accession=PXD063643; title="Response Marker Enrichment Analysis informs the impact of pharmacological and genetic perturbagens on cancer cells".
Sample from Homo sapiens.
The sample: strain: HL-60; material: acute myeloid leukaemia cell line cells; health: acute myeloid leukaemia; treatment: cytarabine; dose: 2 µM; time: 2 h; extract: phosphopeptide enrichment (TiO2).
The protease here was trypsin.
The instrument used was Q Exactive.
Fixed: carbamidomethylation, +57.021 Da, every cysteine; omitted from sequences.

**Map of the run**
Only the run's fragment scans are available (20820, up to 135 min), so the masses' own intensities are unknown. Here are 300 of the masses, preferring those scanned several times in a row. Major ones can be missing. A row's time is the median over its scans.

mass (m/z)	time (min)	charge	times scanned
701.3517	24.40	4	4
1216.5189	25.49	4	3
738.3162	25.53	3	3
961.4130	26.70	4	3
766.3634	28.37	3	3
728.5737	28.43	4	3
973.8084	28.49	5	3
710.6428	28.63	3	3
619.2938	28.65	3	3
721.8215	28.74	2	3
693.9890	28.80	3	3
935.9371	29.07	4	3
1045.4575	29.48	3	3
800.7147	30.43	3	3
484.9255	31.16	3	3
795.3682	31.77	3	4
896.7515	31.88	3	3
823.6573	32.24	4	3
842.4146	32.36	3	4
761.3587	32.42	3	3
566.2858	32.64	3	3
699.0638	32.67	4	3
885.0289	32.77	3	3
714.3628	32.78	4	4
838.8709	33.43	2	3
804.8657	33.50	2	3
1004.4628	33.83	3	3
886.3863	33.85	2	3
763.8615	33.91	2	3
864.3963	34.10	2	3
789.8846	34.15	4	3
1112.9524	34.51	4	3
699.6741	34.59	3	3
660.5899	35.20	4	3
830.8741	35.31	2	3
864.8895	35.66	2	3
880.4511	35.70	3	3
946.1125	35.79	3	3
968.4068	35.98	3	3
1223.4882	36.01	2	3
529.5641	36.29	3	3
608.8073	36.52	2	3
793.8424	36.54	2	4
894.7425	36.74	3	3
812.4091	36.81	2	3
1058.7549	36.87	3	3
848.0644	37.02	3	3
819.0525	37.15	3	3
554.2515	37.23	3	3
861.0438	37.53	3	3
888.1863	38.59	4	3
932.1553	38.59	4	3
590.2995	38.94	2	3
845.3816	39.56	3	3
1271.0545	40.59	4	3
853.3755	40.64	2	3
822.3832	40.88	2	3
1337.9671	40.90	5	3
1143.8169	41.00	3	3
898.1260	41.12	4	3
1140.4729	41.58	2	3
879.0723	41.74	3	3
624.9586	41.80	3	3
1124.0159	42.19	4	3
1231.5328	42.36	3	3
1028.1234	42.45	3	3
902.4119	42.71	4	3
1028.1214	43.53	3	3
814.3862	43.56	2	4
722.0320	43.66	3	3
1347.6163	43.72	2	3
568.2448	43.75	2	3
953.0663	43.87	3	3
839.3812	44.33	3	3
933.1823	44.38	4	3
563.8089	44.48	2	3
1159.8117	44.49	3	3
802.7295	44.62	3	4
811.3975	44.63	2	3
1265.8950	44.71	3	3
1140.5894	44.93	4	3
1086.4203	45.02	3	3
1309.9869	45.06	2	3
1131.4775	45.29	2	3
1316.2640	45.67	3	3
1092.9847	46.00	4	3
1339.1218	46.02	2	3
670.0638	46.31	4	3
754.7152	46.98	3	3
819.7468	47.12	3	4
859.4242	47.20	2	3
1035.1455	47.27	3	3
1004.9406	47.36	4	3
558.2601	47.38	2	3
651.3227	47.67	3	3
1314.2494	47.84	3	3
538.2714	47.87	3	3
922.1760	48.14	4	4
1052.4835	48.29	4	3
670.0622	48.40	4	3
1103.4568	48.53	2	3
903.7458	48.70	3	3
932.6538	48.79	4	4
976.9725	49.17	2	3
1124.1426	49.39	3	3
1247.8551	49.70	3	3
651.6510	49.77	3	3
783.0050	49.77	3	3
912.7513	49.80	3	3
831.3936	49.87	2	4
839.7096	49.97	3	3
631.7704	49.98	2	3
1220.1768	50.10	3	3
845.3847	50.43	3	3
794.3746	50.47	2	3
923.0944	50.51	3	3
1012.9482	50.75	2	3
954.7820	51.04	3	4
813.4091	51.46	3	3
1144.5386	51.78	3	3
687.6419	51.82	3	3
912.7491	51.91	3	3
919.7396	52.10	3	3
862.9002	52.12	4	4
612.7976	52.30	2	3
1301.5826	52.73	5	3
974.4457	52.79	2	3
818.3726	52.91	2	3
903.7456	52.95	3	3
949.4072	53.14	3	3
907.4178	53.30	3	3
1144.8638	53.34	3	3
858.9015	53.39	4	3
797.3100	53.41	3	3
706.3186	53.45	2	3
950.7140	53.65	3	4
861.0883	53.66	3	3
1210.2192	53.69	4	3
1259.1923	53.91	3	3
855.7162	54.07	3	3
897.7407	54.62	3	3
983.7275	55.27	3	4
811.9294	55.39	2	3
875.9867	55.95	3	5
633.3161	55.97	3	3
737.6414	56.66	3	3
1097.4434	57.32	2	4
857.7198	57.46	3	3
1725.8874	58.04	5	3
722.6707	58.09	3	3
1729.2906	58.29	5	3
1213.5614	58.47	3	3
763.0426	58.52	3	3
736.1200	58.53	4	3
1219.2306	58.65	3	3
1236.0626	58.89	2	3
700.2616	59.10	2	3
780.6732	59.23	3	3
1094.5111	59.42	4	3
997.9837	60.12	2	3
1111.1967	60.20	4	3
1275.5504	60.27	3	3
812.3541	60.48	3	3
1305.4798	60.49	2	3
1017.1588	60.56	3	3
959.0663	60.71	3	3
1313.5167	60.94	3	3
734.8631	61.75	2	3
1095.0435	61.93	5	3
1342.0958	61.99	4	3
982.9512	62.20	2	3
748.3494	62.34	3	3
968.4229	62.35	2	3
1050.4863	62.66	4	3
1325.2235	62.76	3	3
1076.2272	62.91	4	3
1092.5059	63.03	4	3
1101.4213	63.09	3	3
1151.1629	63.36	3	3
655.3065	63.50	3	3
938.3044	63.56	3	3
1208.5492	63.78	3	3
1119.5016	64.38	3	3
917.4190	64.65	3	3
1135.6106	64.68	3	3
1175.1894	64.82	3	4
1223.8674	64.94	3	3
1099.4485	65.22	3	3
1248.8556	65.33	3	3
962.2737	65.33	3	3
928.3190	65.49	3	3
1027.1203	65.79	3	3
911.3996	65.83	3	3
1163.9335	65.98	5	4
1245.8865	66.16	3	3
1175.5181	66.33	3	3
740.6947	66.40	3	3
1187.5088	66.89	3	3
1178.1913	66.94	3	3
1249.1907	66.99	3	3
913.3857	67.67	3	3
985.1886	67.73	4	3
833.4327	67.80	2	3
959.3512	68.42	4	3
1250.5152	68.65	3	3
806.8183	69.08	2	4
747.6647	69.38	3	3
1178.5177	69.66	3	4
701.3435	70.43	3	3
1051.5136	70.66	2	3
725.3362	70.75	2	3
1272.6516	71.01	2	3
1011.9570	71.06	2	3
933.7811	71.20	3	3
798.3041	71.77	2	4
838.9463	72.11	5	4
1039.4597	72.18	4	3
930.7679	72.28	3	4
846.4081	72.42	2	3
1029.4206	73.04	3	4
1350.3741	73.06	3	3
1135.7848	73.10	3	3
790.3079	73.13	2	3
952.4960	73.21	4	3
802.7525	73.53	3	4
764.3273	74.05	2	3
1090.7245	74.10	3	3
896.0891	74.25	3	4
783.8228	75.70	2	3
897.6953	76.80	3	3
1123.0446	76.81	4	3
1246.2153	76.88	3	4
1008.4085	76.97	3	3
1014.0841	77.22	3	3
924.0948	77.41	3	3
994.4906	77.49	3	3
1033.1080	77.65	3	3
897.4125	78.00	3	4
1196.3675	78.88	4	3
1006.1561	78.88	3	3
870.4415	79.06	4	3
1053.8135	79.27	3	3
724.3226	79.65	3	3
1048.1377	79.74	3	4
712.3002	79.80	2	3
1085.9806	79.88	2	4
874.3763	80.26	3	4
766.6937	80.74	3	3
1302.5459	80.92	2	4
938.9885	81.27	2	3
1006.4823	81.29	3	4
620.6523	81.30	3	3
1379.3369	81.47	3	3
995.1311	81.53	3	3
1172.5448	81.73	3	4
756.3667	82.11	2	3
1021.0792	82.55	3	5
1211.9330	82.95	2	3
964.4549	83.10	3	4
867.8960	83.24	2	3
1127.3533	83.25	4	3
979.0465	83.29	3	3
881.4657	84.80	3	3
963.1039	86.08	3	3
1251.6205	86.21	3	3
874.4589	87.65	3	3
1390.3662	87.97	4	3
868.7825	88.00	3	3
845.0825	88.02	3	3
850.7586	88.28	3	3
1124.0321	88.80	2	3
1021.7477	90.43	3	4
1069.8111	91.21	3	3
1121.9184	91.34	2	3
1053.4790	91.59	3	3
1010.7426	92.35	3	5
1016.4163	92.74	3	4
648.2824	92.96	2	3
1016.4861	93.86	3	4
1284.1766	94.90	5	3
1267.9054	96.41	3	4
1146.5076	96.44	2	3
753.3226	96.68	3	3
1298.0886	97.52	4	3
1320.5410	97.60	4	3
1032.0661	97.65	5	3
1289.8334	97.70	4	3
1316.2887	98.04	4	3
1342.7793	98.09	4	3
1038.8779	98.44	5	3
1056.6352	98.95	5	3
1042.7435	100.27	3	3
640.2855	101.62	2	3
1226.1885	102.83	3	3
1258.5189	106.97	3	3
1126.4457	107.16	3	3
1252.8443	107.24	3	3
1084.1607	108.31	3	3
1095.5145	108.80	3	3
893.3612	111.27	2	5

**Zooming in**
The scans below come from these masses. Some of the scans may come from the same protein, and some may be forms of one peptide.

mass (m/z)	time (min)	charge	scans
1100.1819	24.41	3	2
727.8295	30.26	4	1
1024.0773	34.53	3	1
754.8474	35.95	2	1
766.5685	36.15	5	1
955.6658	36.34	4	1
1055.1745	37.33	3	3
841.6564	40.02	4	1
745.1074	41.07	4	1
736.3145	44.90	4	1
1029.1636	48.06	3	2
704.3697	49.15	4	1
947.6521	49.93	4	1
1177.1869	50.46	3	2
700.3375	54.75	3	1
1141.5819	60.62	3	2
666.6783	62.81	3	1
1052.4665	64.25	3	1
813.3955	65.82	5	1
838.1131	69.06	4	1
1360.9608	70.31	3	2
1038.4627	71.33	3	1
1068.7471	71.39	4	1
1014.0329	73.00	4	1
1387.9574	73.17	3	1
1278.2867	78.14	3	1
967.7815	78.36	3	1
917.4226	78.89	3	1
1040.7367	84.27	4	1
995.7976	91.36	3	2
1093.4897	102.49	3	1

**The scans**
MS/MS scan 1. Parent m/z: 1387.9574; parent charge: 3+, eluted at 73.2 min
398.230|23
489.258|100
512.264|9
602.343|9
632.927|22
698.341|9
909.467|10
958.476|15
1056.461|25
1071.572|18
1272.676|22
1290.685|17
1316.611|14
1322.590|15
Ion assignments: 489.258 = y5, 602.343 = y6, 512.264 = b4, 698.341 = b5, 1056.461 = b8, 958.476 = y10-H3PO4, 1071.572 = y11-H3PO4
Candidate: FHINWEDNTEKLEDAESS(+79.97)NPNLQSLLS(+79.97)TDALPSASK as its M+1 isotope (10%); alternatively FHINWEDNTEKLEDAES(+79.97)SNPNLQSLLS(+79.97)TDALPSASK as its M+1 isotope (10%); alternatively FHINWEDNTEKLEDAESSNPNLQS(+79.97)LLS(+79.97)TDALPSASK as its M+1 isotope (5%); alternatively FHINWEDNTEKLEDAESS(+79.97)NPNLQSLLST(+79.97)DALPSASK as its M+1 isotope (5%); alternatively none of these (70%)
Localization is not certain.
From: Histone chaperone ASF1A (ASF1A, Q9Y294), if the peptide is right

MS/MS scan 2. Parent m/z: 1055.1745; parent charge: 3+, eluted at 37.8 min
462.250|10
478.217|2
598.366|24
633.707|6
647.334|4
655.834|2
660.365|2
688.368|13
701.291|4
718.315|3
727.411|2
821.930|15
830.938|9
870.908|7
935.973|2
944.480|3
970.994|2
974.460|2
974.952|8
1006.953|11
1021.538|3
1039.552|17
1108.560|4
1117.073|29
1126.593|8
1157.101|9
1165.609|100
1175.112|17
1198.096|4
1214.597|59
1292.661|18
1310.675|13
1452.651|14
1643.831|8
Ion assignments: 598.366 = y5, 727.411 = y6, 1039.552 = y9, 1214.597 = y23++, 1021.538 = y9-H2O, 1292.661 = y12-H3PO4, 821.930 = y16-H3PO4++, 974.952 = y18-H2O++, 1117.073 = y22-H3PO4++, 1165.609 = y23-H3PO4++, 718.315 = b8-H2O
Candidate: YGGSVGSQPPPVAPEPGPVPSS(+79.97)PSQEPPTKR (30%); alternatively YGGSVGSQPPPVAPEPGPVPS(+79.97)SPSQEPPTKR (25%); alternatively none of these (45%)
Localization is not certain.
From: UBX domain-containing protein 1 (UBXN1, Q04323), if the peptide is right

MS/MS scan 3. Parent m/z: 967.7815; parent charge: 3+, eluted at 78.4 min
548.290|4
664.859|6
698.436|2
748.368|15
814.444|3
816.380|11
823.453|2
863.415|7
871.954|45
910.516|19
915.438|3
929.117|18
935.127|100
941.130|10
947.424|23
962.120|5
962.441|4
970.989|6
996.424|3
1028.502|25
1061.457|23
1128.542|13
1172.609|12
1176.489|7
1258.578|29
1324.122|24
Ion assignments: 548.290 = y4, 748.368 = y6, 996.424 = y15++, 698.436 = b6, 910.516 = b8, 1172.609 = b10, 664.859 = b11++, 814.444 = b13++, 871.954 = b14++, 1061.457 = y9-H3PO4, 1176.489 = y10-H3PO4, 816.380 = y13-H3PO4++, 947.424 = y15-H3PO4++, 1324.122 = y22-H3PO4++, 970.989 = b16-H3PO4++, 1028.502 = b17-H3PO4++, 1128.542 = b19-H3PO4++, 1258.578 = b21-H3PO4++, 935.127 = p-H3PO4+++, 962.120 = p-NH3+++
Candidate: RPLFLAPDFDRWLDES(+79.97)DAEMELR (99%)
From: Very-long-chain (3R)-3-hydroxyacyl-CoA dehydratase 3 (HACD3, Q9P035)

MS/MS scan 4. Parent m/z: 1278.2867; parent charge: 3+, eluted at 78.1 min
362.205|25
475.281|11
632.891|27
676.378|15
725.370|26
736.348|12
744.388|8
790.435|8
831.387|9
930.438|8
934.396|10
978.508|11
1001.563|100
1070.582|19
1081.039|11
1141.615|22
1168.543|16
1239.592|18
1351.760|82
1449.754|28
Ion assignments: 362.205 = y4, 475.281 = y5, 1001.563 = y10, 1168.543 = y11, 1239.592 = y12, 1449.754 = y14, 725.370 = y14++, 831.387 = b9, 930.438 = b10, 1070.582 = y11-H3PO4, 1141.615 = y12-H3PO4, 1351.760 = y14-H3PO4, 676.378 = y14-H3PO4++
Candidate: ADTSSQGALVFLSKDYEIESQNPLAS(+79.97)PTNTLLGSAK (60%); alternatively none of these (40%)
From: FMR1-interacting protein NUFIP2 (NUFIP2, Q7Z417), if the peptide is right

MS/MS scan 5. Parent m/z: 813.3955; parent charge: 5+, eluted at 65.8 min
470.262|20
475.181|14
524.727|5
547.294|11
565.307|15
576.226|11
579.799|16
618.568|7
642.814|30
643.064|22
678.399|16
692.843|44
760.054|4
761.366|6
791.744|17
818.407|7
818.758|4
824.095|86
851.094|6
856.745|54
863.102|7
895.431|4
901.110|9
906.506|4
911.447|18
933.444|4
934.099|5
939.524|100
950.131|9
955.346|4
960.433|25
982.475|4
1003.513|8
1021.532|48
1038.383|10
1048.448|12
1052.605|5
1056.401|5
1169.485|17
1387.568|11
Ion assignments: 547.294 = y5, 579.799 = y10++, 692.843 = y12++, 960.433 = y16++, 856.745 = y22+++, 933.444 = y24+++, 982.475 = y25+++, 565.307 = b5, 678.399 = b6, 906.506 = b8, 1021.532 = b9, 911.447 = y16-H3PO4++, 1003.513 = b9-H2O, 475.181 = internal DDPF
Candidate: INHTVILDDPFDDPPDLLIPDRS(+79.97)PEPTREQLDSGR (90%)
From: Peptidyl-prolyl cis-trans isomerase-like 4 (PPIL4, Q8WUA2)

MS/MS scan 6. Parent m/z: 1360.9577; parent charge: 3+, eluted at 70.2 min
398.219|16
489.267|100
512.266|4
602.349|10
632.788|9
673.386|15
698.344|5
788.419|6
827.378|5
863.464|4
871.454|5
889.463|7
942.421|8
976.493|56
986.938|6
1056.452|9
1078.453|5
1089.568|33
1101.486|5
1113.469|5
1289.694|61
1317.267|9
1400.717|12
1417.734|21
Ion assignments: 489.267 = y5, 602.349 = y6, 673.386 = y7, 788.419 = y8, 889.463 = y9, 976.493 = y10, 1089.568 = y11, 1289.694 = y13, 1417.734 = y14, 871.454 = y17++, 398.219 = b3, 512.266 = b4, 698.344 = b5, 827.378 = b6, 942.421 = b7, 1056.452 = b8, 1113.469 = b18++, 1400.717 = y14-NH3
Candidate: FHINWEDNTEKLEDAESS(+79.97)NPNLQSLLSTDALPSASK (35%); alternatively FHINWEDNTEKLEDAES(+79.97)SNPNLQSLLSTDALPSASK (30%); alternatively FHINWEDNT(+79.97)EKLEDAESSNPNLQSLLSTDALPSASK (20%)
Localization is not certain.
From: Histone chaperone ASF1A (ASF1A, Q9Y294)

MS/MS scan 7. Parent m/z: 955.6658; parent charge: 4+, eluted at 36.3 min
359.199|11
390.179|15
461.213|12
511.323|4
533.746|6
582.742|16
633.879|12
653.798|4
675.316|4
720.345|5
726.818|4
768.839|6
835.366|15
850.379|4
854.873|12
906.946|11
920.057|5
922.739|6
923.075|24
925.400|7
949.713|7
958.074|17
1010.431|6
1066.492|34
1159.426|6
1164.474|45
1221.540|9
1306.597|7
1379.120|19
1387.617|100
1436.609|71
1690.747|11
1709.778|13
Ion assignments: 1164.474 = y10, 582.742 = y10++, 1436.609 = y26++, 958.074 = y26+++, 390.179 = b3, 461.213 = b4, 1066.492 = y10-H3PO4, 533.746 = y10-H3PO4++, 1010.431 = y18-H2O++, 1387.617 = y26-H3PO4++
Candidate: NFQAATESVPNSGNIHN(+0.98)GSLEQTEEPETSSHSPS(+79.97)R (35%); alternatively NFQAATESVPN(+0.98)SGNIHNGSLEQTEEPETSSHSPS(+79.97)R (10%); alternatively NFQAATESVPNSGN(+0.98)IHNGSLEQTEEPETSSHSPS(+79.97)R (5%); alternatively none of these (50%)
From: Protein FAM193A (FAM193A, P78312), if the peptide is right

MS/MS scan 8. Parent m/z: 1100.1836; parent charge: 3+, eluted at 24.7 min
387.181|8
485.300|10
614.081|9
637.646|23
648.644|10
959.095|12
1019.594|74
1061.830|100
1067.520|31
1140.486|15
Ion assignments: 485.300 = y4, 1019.594 = y9, 1140.486 = b19++, 1067.520 = p-H3PO4+++
Candidate: SLENETLNKEEDCHS(+79.97)PTSKPPKPDQPLK (35%); alternatively SLENETLNKEEDCHSPTS(+79.97)KPPKPDQPLK (10%); alternatively S(+79.97)LENETLNKEEDCHSPTSKPPKPDQPLK (10%); alternatively SLENETLNKEEDCHSPT(+79.97)SKPPKPDQPLK (5%); alternatively none of these (40%)
Localization is not certain.
From: Eukaryotic translation initiation factor 4B (EIF4B, P23588), if the peptide is right

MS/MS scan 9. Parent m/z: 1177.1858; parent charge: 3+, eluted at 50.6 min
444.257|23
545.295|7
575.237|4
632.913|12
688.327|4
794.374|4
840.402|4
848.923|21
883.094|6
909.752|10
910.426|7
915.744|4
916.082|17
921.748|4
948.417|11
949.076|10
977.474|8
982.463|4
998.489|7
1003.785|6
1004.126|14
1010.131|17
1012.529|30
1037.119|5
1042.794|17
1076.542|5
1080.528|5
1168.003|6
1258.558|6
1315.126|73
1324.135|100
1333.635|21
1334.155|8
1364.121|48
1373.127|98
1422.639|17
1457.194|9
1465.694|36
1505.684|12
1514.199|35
Ion assignments: 545.295 = y5, 1012.529 = y10, 848.923 = y16++, 688.327 = b6, 840.402 = y16-NH3++
Candidate: EYIPGQPPLS(+79.97)QSSDSS(+79.97)PTRNSEPAGLETPEAK (10%); alternatively EYIPGQPPLSQSSDS(+79.97)S(+79.97)PTRNSEPAGLETPEAK (10%); alternatively EYIPGQPPLSQSS(+79.97)DSS(+79.97)PTRNSEPAGLETPEAK (5%); alternatively EYIPGQPPLSQS(+79.97)SDSS(+79.97)PTRNSEPAGLETPEAK (5%); alternatively none of these (70%)
Localization is not certain.
From: Bifunctional glutamate/proline--tRNA ligase (EPRS1, P07814), if the peptide is right

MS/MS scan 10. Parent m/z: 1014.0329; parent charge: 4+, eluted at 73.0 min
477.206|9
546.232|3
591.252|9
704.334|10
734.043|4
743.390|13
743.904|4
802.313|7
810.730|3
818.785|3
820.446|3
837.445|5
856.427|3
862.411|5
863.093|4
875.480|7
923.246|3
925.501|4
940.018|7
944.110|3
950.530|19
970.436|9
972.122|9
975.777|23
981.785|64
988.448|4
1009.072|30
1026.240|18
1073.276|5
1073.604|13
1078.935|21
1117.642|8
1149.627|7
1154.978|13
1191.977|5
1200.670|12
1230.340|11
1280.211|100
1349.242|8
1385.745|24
Ion assignments: 837.445 = y7, 950.530 = y8, 1200.670 = y10, 1385.745 = y12, 802.313 = b7-NH3
Candidate: QAS(+79.97)PQNLGTPGLLHPQTSPLLHSLVGQHILSVQQFTK as its M+1 isotope (40%); alternatively QASPQNLGTPGLLHPQTS(+79.97)PLLHSLVGQHILSVQQFTK as its M+1 isotope (10%); alternatively QASPQNLGT(+79.97)PGLLHPQTSPLLHSLVGQHILSVQQFTK as its M+1 isotope (5%); alternatively none of these (45%)
Localization is not certain.
From: Multifunctional protein CAD (CAD, P27708), if the peptide is right

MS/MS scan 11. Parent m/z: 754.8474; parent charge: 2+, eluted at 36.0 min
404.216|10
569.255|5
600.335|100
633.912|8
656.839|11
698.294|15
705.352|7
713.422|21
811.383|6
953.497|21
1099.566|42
Ion assignments: 404.216 = y3, 600.335 = y5, 713.422 = y6, 1099.566 = y9, 953.497 = y8-NH3, 569.255 = b5-H3PO4, 698.294 = b6-H3PO4, 811.383 = b7-H3PO4
Candidate: S(+79.97)EIEQEIPVEQK (90%)
From: Nucleolar RNA helicase 2 (DDX21, Q9NR30)

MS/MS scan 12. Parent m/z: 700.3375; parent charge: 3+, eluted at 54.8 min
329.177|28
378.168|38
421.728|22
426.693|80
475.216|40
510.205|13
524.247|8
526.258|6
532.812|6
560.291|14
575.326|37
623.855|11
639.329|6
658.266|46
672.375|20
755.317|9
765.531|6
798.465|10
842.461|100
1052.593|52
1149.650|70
Ion assignments: 842.461 = y8, 421.728 = y8++, 1052.593 = y10, 1149.650 = y11, 575.326 = y11++, 623.855 = y12++, 672.375 = y13++, 658.266 = b6-H3PO4, 755.317 = b7-H3PO4, 378.168 = b7-H3PO4++, 426.693 = b8-H3PO4++, 475.216 = b9-H3PO4++, 639.329 = internal PEDIAL
Candidate: GPRT(+79.97)PS(+79.97)PPPPIPEDIALGK (90%)
From: Zinc finger CCCH domain-containing protein 13 (ZC3H13, Q5T200)

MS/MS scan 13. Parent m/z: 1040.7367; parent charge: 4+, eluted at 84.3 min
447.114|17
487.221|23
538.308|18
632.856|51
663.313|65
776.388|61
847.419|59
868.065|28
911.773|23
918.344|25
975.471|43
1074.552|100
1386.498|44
Ion assignments: 663.313 = y6, 776.388 = y7, 847.419 = y8, 975.471 = y9, 1074.552 = y10, 487.221 = b5
Candidate: AASEQQADTSGGDS(+79.97)PKDESKPPFSYAQLIVQAISSAQDR (25%); alternatively AASEQQADTSGGDSPKDESKPPFSY(+79.97)AQLIVQAISSAQDR (10%); alternatively AASEQQADTSGGDSPKDESKPPFS(+79.97)YAQLIVQAISSAQDR (5%); alternatively AASEQQADTSGGDSPKDES(+79.97)KPPFSYAQLIVQAISSAQDR (5%); alternatively none of these (55%)
Localization is not certain.
From: Forkhead box protein K1 (FOXK1, P85037), if the peptide is right

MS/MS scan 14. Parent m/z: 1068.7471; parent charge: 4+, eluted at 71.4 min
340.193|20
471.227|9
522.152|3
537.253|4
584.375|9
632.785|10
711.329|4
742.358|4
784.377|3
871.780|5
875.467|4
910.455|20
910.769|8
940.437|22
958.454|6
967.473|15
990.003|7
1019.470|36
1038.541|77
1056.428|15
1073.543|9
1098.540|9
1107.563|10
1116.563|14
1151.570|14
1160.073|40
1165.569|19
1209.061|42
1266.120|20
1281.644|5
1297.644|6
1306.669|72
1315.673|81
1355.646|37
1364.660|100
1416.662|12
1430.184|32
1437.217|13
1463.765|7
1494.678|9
Ion assignments: 584.375 = y5, 1463.765 = y14, 990.003 = y18++, 1038.541 = y19++, 1165.569 = y21++, 1209.061 = y22++, 1364.660 = y25++, 1056.428 = b10, 1116.563 = y21-H3PO4++, 1160.073 = y22-H3PO4++, 1315.673 = y25-H3PO4++, 1355.646 = y25-H2O++, 522.152 = b5-H2O, 958.454 = b10-H3PO4, 1297.644 = b13-H3PO4
Candidate: SSS(+79.97)PTSSLTQPIEM(+15.99)PTLSSS(+79.97)PTEERPTVGPGQQDNPLLK as its M+2 isotope (20%); alternatively SSSPTSS(+79.97)LTQPIEM(+15.99)PTLSSS(+79.97)PTEERPTVGPGQQDNPLLK as its M+2 isotope (5%); alternatively SSSPTS(+79.97)SLTQPIEM(+15.99)PTLSSS(+79.97)PTEERPTVGPGQQDNPLLK as its M+2 isotope (5%); alternatively SS(+79.97)SPTSSLTQPIEM(+15.99)PTLSSS(+79.97)PTEERPTVGPGQQDNPLLK as its M+2 isotope (5%); alternatively none of these (65%)
Localization is not certain.
From: Lysine-specific demethylase 3B (KDM3B, Q7LBC6), if the peptide is right

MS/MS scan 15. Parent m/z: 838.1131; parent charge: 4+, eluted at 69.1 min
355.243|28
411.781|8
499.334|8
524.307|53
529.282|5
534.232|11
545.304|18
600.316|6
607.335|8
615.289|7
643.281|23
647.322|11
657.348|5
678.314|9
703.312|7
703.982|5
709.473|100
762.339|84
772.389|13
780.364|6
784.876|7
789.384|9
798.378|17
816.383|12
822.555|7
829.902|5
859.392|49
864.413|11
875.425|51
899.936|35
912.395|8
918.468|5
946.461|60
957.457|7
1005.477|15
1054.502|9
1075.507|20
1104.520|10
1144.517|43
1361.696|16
Ion assignments: 499.334 = y4, 709.473 = y6, 355.243 = y6++, 822.555 = y7, 411.781 = y7++, 657.348 = y11++, 772.389 = y13++, 829.902 = y14++, 703.312 = y18+++, 534.232 = b4, 647.322 = b5, 762.339 = b6, 875.425 = b7, 946.461 = b8, 1075.507 = b9, 864.413 = y15-H3PO4++, 899.936 = y16-H3PO4++, 1005.477 = y18-H3PO4++, 1144.517 = b10-H3PO4, 678.314 = b12-H3PO4++, 918.468 = a8
Candidate: RDDFLDLAES(+79.97)PNAS(+79.97)DTECSDEIPLKVPR (95%)
From: GRAM domain-containing protein 4 (GRAMD4, Q6IC98)

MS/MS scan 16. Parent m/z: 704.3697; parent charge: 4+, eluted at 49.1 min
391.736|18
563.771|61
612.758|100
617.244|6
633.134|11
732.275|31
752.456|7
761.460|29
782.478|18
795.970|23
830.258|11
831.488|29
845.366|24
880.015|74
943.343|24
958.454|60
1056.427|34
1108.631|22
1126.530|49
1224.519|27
Ion assignments: 782.478 = y7, 391.736 = y7++, 761.460 = y13++, 958.454 = b8, 1126.530 = b10, 563.771 = b10++, 752.456 = y13-H2O++, 795.970 = y14-H3PO4++, 831.488 = y15-H3PO4++, 880.015 = y16-H3PO4++, 1108.631 = y20-H3PO4++
Candidate: SLYHKEEAPAS(+79.97)PLRPLYPQISPLK (90%)
From: Forkhead box protein K1 (FOXK1, P85037)

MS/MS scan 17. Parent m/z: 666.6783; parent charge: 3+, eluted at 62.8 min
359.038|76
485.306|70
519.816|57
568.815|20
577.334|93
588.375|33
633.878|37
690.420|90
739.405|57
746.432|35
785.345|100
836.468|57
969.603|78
Ion assignments: 588.375 = y5, 969.603 = y9, 485.306 = y9++, 568.815 = y10++, 739.405 = y13++, 519.816 = y10-H3PO4++, 577.334 = y11-H3PO4++, 633.878 = y12-H3PO4++, 690.420 = y13-H3PO4++, 836.468 = y15-H3PO4++
Candidate: EVYELLDS(+79.97)PGKVLLQSK (90%)
From: Bifunctional phosphoribosylaminoimidazole carboxylase/phosphoribosylaminoimidazole succinocarboxamide synthetase (PAICS, P22234)

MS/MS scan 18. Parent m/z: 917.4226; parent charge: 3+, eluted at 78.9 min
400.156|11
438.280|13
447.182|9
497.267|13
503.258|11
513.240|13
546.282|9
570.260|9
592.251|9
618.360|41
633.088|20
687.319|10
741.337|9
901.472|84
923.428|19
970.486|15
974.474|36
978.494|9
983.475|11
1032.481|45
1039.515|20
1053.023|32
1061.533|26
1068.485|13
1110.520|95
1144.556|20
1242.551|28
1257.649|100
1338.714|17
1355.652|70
Ion assignments: 618.360 = y5, 901.472 = y8, 1068.485 = y9, 1242.551 = y11, 923.428 = y16++, 1032.481 = y18++, 1110.520 = y20++, 687.319 = b8, 970.486 = y9-H3PO4, 1144.556 = y11-H3PO4, 1257.649 = y12-H3PO4, 983.475 = y18-H3PO4++, 1061.533 = y20-H3PO4++, 513.240 = b6-H2O, 570.260 = b7-H2O
Candidate: SESGGLGVSMVEYVLSSS(+79.97)PADKLDSR (85%); alternatively none of these (15%)
From: Pumilio homolog 2 (PUM2, Q8TB72)

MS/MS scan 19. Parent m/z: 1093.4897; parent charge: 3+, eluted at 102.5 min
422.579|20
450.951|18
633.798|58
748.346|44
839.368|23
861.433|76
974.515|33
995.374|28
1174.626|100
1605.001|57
Ion assignments: 748.346 = y6, 861.433 = y7, 974.515 = y8, 1174.626 = y10
Candidate: CGLGQENS(+79.97)DNEHLVENEVSLLLEESDLR (55%); alternatively none of these (45%)
From: Transcriptional regulator ATRX (ATRX, P46100), if the peptide is right

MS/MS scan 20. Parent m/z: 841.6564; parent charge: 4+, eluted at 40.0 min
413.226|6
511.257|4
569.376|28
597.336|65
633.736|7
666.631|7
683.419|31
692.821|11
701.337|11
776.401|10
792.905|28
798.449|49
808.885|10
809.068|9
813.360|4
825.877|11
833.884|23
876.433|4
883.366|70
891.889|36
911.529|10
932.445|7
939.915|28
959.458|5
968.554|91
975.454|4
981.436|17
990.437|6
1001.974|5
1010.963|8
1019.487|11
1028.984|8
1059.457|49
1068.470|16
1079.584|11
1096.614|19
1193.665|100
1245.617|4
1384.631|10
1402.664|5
Ion assignments: 569.376 = y5, 683.419 = y6, 798.449 = y7, 911.529 = y8, 968.554 = y9, 1096.614 = y10, 1193.665 = y11, 597.336 = y11++, 413.226 = b3, 511.257 = b9++, 1245.617 = b11, 891.889 = b16++, 1079.584 = y10-NH3, 876.433 = b8-NH3, 701.337 = b13-H3PO4++, 883.366 = b16-NH3++, 939.915 = b17-NH3++, 990.437 = b18-NH3++
Candidate: QRQPPGTQQSHSS(+79.97)PGEITSSPQGLDNPALLR (60%); alternatively QRQPPGTQQSHS(+79.97)SPGEITSSPQGLDNPALLR (20%); alternatively QRQPPGTQQS(+79.97)HSSPGEITSSPQGLDNPALLR (5%); alternatively none of these (15%)
Localization is not certain.
From: Protein DDI1 homolog 2 (DDI2, Q5TDH0)

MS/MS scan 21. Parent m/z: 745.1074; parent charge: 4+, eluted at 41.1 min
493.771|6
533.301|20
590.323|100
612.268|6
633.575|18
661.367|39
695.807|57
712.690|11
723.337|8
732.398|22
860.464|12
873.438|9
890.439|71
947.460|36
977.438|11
Ion assignments: 533.301 = y5, 590.323 = y6, 661.367 = y7, 732.398 = y8, 860.464 = y10, 890.439 = y18++, 947.460 = y19++, 873.438 = b8-H3PO4, 493.771 = b9-H3PO4++
Candidate: SKSYNT(+79.97)PLLNPVQEHEAEGAAAGGTSIR (45%); alternatively SKS(+79.97)YNTPLLNPVQEHEAEGAAAGGTSIR (20%); alternatively S(+79.97)KSYNTPLLNPVQEHEAEGAAAGGTSIR (15%); alternatively SKSY(+79.97)NTPLLNPVQEHEAEGAAAGGTSIR (5%)
Localization is not certain.
From: Proline-rich protein 5 (PRR5, P85299)

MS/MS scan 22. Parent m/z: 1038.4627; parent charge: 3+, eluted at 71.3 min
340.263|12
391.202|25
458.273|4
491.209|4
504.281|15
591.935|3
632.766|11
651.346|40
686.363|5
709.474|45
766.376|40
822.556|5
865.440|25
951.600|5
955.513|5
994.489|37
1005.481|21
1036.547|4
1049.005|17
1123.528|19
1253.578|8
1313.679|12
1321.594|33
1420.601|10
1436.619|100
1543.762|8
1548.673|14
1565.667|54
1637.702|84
Ion assignments: 709.474 = y6, 822.556 = y7, 951.600 = y8, 1313.679 = y11, 1543.762 = y13, 491.209 = b4, 1005.481 = y18-H3PO4++, 1049.005 = y19-H3PO4++
Candidate: DDFLDLAESPNAS(+79.97)DTECSDEIPLKVPR (55%); alternatively DDFLDLAESPNASDT(+79.97)ECSDEIPLKVPR (15%); alternatively DDFLDLAES(+79.97)PNASDTECSDEIPLKVPR (10%); alternatively DDFLDLAESPNASDTECS(+79.97)DEIPLKVPR (5%)
Localization is not certain.
From: GRAM domain-containing protein 4 (GRAMD4, Q6IC98)

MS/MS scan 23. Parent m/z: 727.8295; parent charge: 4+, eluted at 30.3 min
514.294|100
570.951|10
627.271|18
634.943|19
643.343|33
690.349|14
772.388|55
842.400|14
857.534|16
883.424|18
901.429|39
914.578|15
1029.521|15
Ion assignments: 514.294 = y4, 643.343 = y5, 772.388 = y6, 901.429 = y7, 883.424 = y7-H2O
Candidate: KVS(+79.97)MGKPDPLRDSGTDDQEEEPLER (30%); alternatively KVSMGKPDPLRDS(+79.97)GTDDQEEEPLER (20%); alternatively KVSMGKPDPLRDSGT(+79.97)DDQEEEPLER (10%); alternatively none of these (40%)
Localization is not certain.
From: Ribonuclease H2 subunit C (RNASEH2C, Q8TDP1), if the peptide is right

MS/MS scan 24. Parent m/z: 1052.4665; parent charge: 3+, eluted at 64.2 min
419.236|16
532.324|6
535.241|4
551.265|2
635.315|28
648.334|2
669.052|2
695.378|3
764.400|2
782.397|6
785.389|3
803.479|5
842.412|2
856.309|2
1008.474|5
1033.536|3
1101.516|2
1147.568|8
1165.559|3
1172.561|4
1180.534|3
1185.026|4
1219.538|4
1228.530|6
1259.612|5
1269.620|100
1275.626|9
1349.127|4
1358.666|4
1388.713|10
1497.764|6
Ion assignments: 535.241 = y5, 648.334 = y6, 785.389 = y7, 1101.516 = y10, 551.265 = y10++, 1172.561 = y11, 1269.620 = y12, 635.315 = y12++, 1185.026 = y21-NH3++
Candidate: ASALLFS(+79.97)SDEEDQWNIPASQTHLASDSR (25%); alternatively ASALLFSS(+79.97)DEEDQWNIPASQTHLASDSR (20%); alternatively AS(+79.97)ALLFSSDEEDQWNIPASQTHLASDSR (15%); alternatively none of these (40%)
Localization is not certain.
From: WASH complex subunit 2A (WASHC2A, Q641Q2) (or a close relative), if the peptide is right

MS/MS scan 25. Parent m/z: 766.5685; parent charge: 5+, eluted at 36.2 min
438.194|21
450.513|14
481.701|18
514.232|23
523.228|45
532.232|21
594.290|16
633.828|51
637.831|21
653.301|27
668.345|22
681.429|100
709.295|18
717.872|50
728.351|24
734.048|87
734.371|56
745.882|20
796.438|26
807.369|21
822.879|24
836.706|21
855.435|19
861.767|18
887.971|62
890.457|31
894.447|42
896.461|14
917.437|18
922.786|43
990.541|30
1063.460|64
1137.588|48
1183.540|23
Ion assignments: 681.429 = y6, 990.541 = y9, 1137.588 = y10, 887.971 = y17++, 890.457 = y25+++, 922.786 = y26+++, 514.232 = b5, 438.194 = b8++, 481.701 = b9++, 1063.460 = b10, 532.232 = b10++, 836.706 = b24+++, 523.228 = b10-H2O++
Candidate: SPQNSHSHSTPSSSVRPNS(+79.97)PSPTALAFGDHPIVQPK (50%); alternatively SPQNSHSHSTPSS(+79.97)SVRPNSPSPTALAFGDHPIVQPK (10%); alternatively SPQNSHSHSTPSSS(+79.97)VRPNSPSPTALAFGDHPIVQPK (10%); alternatively SPQNSHSHSTPS(+79.97)SSVRPNSPSPTALAFGDHPIVQPK (10%); alternatively none of these (20%)
Localization is not certain.
From: Serine/threonine-protein kinase tousled-like 1 (TLK1, Q9UKI8), if the peptide is right

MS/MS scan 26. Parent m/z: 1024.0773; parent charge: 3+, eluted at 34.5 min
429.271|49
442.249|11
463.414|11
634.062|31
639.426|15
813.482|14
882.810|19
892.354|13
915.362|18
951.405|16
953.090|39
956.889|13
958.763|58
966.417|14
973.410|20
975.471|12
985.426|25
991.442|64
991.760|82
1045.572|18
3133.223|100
Ion assignments: 639.426 = y6, 813.482 = y8, 1045.572 = y10, 442.249 = b4, 973.410 = b9-H3PO4, 882.810 = b15-H3PO4++
Candidate: GRLDS(+79.97)SEMDHS(+79.97)ENEDYTMSSPLPGKK (30%); alternatively GRLDSS(+79.97)EMDHS(+79.97)ENEDYTMSSPLPGKK (25%); alternatively none of these (45%)
Localization is not certain.
From: Sister chromatid cohesion protein PDS5 homolog B (PDS5B, Q9NTI5), if the peptide is right

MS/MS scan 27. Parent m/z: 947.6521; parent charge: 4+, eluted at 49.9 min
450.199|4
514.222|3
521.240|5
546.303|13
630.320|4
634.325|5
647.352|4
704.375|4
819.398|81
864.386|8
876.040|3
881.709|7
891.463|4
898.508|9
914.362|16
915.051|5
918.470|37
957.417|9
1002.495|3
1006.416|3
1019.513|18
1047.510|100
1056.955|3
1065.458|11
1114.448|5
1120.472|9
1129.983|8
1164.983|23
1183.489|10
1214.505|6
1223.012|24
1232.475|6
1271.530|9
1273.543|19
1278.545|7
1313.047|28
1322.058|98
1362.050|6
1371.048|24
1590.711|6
Ion assignments: 450.199 = y4, 521.240 = y5, 634.325 = y6, 891.463 = y8, 1006.416 = y16++, 1114.448 = y18++, 1214.505 = y20++, 1371.048 = y23++, 914.362 = y23+++, 546.303 = b4, 647.352 = b5, 704.375 = b6, 819.398 = b7, 918.470 = b8, 1047.510 = b9, 1002.495 = y9-H2O, 1590.711 = y14-H3PO4, 864.386 = y15-H3PO4++, 957.417 = y16-H3PO4++, 1065.458 = y18-H3PO4++, 1129.983 = y19-H3PO4++, 1223.012 = y21-H3PO4++, 1273.543 = y22-H3PO4++, 1322.058 = y23-H3PO4++, 1362.050 = y23-H2O++, 630.320 = b5-NH3, 1019.513 = a9
Candidate: REFITGDVEPTDAESEWHS(+79.97)ENEEEEKLAGDMK (98%)
From: Nucleosome assembly protein 1-like 4 (NAP1L4, Q99733)

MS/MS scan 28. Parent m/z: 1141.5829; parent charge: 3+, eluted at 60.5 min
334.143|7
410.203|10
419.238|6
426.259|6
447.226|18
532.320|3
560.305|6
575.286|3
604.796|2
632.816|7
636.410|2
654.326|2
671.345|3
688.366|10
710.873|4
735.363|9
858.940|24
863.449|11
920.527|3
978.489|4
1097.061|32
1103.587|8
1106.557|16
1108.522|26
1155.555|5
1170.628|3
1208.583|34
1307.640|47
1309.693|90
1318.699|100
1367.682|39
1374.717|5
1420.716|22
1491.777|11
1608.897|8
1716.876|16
Ion assignments: 735.363 = y7, 863.449 = y8, 978.489 = y9, 1208.583 = y11, 604.796 = y11++, 1307.640 = y12, 654.326 = y12++, 1420.716 = y13, 710.873 = y13++, 1491.777 = y14, 1716.876 = y16, 858.940 = y16++, 1367.682 = y25++, 447.226 = b4, 560.305 = b5, 688.366 = b6, 1318.699 = y25-H3PO4++, 671.345 = b6-NH3, 636.410 = internal PLSKPL
Candidate: LDAFLQPLSKPLS(+79.97)SQPQAIVTEDKTDISSGR as its M+1 isotope (35%); alternatively LDAFLQPLSKPLSS(+79.97)QPQAIVTEDKTDISSGR as its M+1 isotope (25%); alternatively LDAFLQPLS(+79.97)KPLSSQPQAIVTEDKTDISSGR as its M+1 isotope (25%)
Localization is not certain.
From: DNA mismatch repair protein Mlh1 (MLH1, P40692)

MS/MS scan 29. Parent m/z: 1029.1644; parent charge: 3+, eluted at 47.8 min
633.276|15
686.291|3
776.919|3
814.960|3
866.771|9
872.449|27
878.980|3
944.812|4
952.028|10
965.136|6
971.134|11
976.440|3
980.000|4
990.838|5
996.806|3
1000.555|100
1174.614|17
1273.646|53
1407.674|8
Ion assignments: 776.919 = y14++, 952.028 = y17++, 1000.555 = y18++, 1174.614 = y21++, 1273.646 = y23++, 1407.674 = y25++, 971.134 = y26+++
Candidate: SSPTS(+79.97)PTSCTPPPRPPVLEEWTSAAKPK (35%); alternatively SS(+79.97)PTSPTSCTPPPRPPVLEEWTSAAKPK (15%); alternatively none of these (50%)
Localization is not certain.
From: RAS guanyl-releasing protein 2 (RASGRP2, Q7LDG7), if the peptide is right

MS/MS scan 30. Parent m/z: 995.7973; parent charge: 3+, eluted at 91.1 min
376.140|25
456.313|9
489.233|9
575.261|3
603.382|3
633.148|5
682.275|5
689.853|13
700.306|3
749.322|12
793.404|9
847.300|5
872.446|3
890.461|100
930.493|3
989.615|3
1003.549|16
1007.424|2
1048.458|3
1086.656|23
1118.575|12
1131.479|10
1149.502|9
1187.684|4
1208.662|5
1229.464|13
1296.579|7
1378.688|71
Ion assignments: 793.404 = y7, 890.461 = y8, 1003.549 = y9, 1118.575 = y10, 1378.688 = y12, 689.853 = y12++, 847.300 = b7, 872.446 = y8-H2O, 749.322 = b7-H3PO4, 489.233 = internal PYDL
Candidate: FFAGS(+79.97)QEPM(+15.99)ATFPVPYDLPPELYGSK as its M+1 isotope (35%); alternatively FFAGS(+79.97)QEPMATFP(+15.99)VPYDLPPELYGSK as its M+1 isotope (25%); alternatively none of these (40%)
Localization is not certain.
From: Tyrosyl-DNA phosphodiesterase 1 (TDP1, Q9NUW8), if the peptide is right

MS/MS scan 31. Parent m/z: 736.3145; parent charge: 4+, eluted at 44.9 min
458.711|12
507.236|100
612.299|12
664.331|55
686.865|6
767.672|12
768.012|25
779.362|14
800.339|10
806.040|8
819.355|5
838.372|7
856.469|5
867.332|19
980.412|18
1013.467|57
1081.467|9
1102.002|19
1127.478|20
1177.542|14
Ion assignments: 664.331 = y6, 779.362 = y7, 458.711 = y8++, 1013.467 = y9, 507.236 = y9++, 612.299 = y11++
Candidate: SGGLQT(+79.97)PECLSREGS(+79.97)PIPHDPEFGSK (30%); alternatively S(+79.97)GGLQTPECLSREGS(+79.97)PIPHDPEFGSK (10%); alternatively SGGLQT(+79.97)PECLS(+79.97)REGSPIPHDPEFGSK (5%); alternatively SGGLQTPECLS(+79.97)REGS(+79.97)PIPHDPEFGSK (5%); alternatively none of these (50%)
Localization is not certain.
From: Forkhead box protein K1 (FOXK1, P85037), if the peptide is right

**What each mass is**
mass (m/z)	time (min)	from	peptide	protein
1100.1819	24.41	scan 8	SLENETLNKEEDCHS(+79.97)PTSKPPKPDQPLK (only a guess)	EIF4B, if the peptide is right
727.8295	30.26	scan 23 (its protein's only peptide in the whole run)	KVS(+79.97)MGKPDPLRDSGTDDQEEEPLER (only a guess)	RNASEH2C, if the peptide is right (rests on one peptide)
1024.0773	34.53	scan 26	GRLDS(+79.97)SEMDHS(+79.97)ENEDYTMSSPLPGKK (only a guess)	PDS5B, if the peptide is right
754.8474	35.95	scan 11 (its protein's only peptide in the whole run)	S(+79.97)EIEQEIPVEQK	DDX21 (rests on one peptide)
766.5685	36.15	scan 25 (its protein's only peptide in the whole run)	SPQNSHSHSTPSSSVRPNS(+79.97)PSPTALAFGDHPIVQPK (only a guess)	TLK1, if the peptide is right (rests on one peptide)
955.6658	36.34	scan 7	NFQAATESVPNSGNIHN(+0.98)GSLEQTEEPETSSHSPS(+79.97)R (only a guess)	FAM193A, if the peptide is right
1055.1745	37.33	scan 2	YGGSVGSQPPPVAPEPGPVPSS(+79.97)PSQEPPTKR (only a guess)	UBXN1, if the peptide is right
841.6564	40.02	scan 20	QRQPPGTQQSHSS(+79.97)PGEITSSPQGLDNPALLR (site uncertain)	DDI2
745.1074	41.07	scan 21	SKSYNT(+79.97)PLLNPVQEHEAEGAAAGGTSIR (site uncertain)	PRR5
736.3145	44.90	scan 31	SGGLQT(+79.97)PECLSREGS(+79.97)PIPHDPEFGSK (only a guess)	FOXK1, if the peptide is right
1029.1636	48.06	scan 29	SSPTS(+79.97)PTSCTPPPRPPVLEEWTSAAKPK (only a guess)	RASGRP2, if the peptide is right
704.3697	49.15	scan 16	SLYHKEEAPAS(+79.97)PLRPLYPQISPLK	FOXK1
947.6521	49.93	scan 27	REFITGDVEPTDAESEWHS(+79.97)ENEEEEKLAGDMK	NAP1L4
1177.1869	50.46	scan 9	EYIPGQPPLS(+79.97)QSSDSS(+79.97)PTRNSEPAGLETPEAK (only a guess)	EPRS1, if the peptide is right
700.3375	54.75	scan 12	GPRT(+79.97)PS(+79.97)PPPPIPEDIALGK	ZC3H13
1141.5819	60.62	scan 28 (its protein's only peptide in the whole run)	LDAFLQPLSKPLS(+79.97)SQPQAIVTEDKTDISSGR as its M+1 isotope (site uncertain)	MLH1 (rests on one peptide)
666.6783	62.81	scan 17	EVYELLDS(+79.97)PGKVLLQSK	PAICS
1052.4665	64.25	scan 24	ASALLFS(+79.97)SDEEDQWNIPASQTHLASDSR (only a guess)	WASHC2A (or a close relative), if the peptide is right
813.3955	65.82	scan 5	INHTVILDDPFDDPPDLLIPDRS(+79.97)PEPTREQLDSGR	PPIL4
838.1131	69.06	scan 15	RDDFLDLAES(+79.97)PNAS(+79.97)DTECSDEIPLKVPR	GRAMD4
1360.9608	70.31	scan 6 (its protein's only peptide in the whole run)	FHINWEDNTEKLEDAESS(+79.97)NPNLQSLLSTDALPSASK (site uncertain)	ASF1A (rests on one peptide)
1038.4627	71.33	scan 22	DDFLDLAESPNAS(+79.97)DTECSDEIPLKVPR (site uncertain)	GRAMD4
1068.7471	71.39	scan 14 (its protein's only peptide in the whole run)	SSS(+79.97)PTSSLTQPIEM(+15.99)PTLSSS(+79.97)PTEERPTVGPGQQDNPLLK as its M+2 isotope (only a guess)	KDM3B, if the peptide is right (rests on one peptide)
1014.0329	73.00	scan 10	QAS(+79.97)PQNLGTPGLLHPQTSPLLHSLVGQHILSVQQFTK as its M+1 isotope (only a guess)	CAD, if the peptide is right
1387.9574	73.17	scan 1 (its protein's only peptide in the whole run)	FHINWEDNTEKLEDAESS(+79.97)NPNLQSLLS(+79.97)TDALPSASK as its M+1 isotope (only a guess)	ASF1A, if the peptide is right (rests on one peptide)
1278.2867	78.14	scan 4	ADTSSQGALVFLSKDYEIESQNPLAS(+79.97)PTNTLLGSAK (uncertain)	NUFIP2, if the peptide is right
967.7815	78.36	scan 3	RPLFLAPDFDRWLDES(+79.97)DAEMELR	HACD3
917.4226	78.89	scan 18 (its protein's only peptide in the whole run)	SESGGLGVSMVEYVLSSS(+79.97)PADKLDSR	PUM2 (rests on one peptide)
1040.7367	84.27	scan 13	AASEQQADTSGGDS(+79.97)PKDESKPPFSYAQLIVQAISSAQDR (only a guess)	FOXK1, if the peptide is right
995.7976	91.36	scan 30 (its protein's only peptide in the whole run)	FFAGS(+79.97)QEPM(+15.99)ATFPVPYDLPPELYGSK as its M+1 isotope (only a guess)	TDP1, if the peptide is right (rests on one peptide)
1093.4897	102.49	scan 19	CGLGQENS(+79.97)DNEHLVENEVSLLLEESDLR (uncertain)	ATRX, if the peptide is right

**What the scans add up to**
- Scans 15 and 22: 2 peptides of GRAM domain-containing protein 4 (GRAMD4, Q6IC98). These scans cover residues 15-42 of its 578 residues.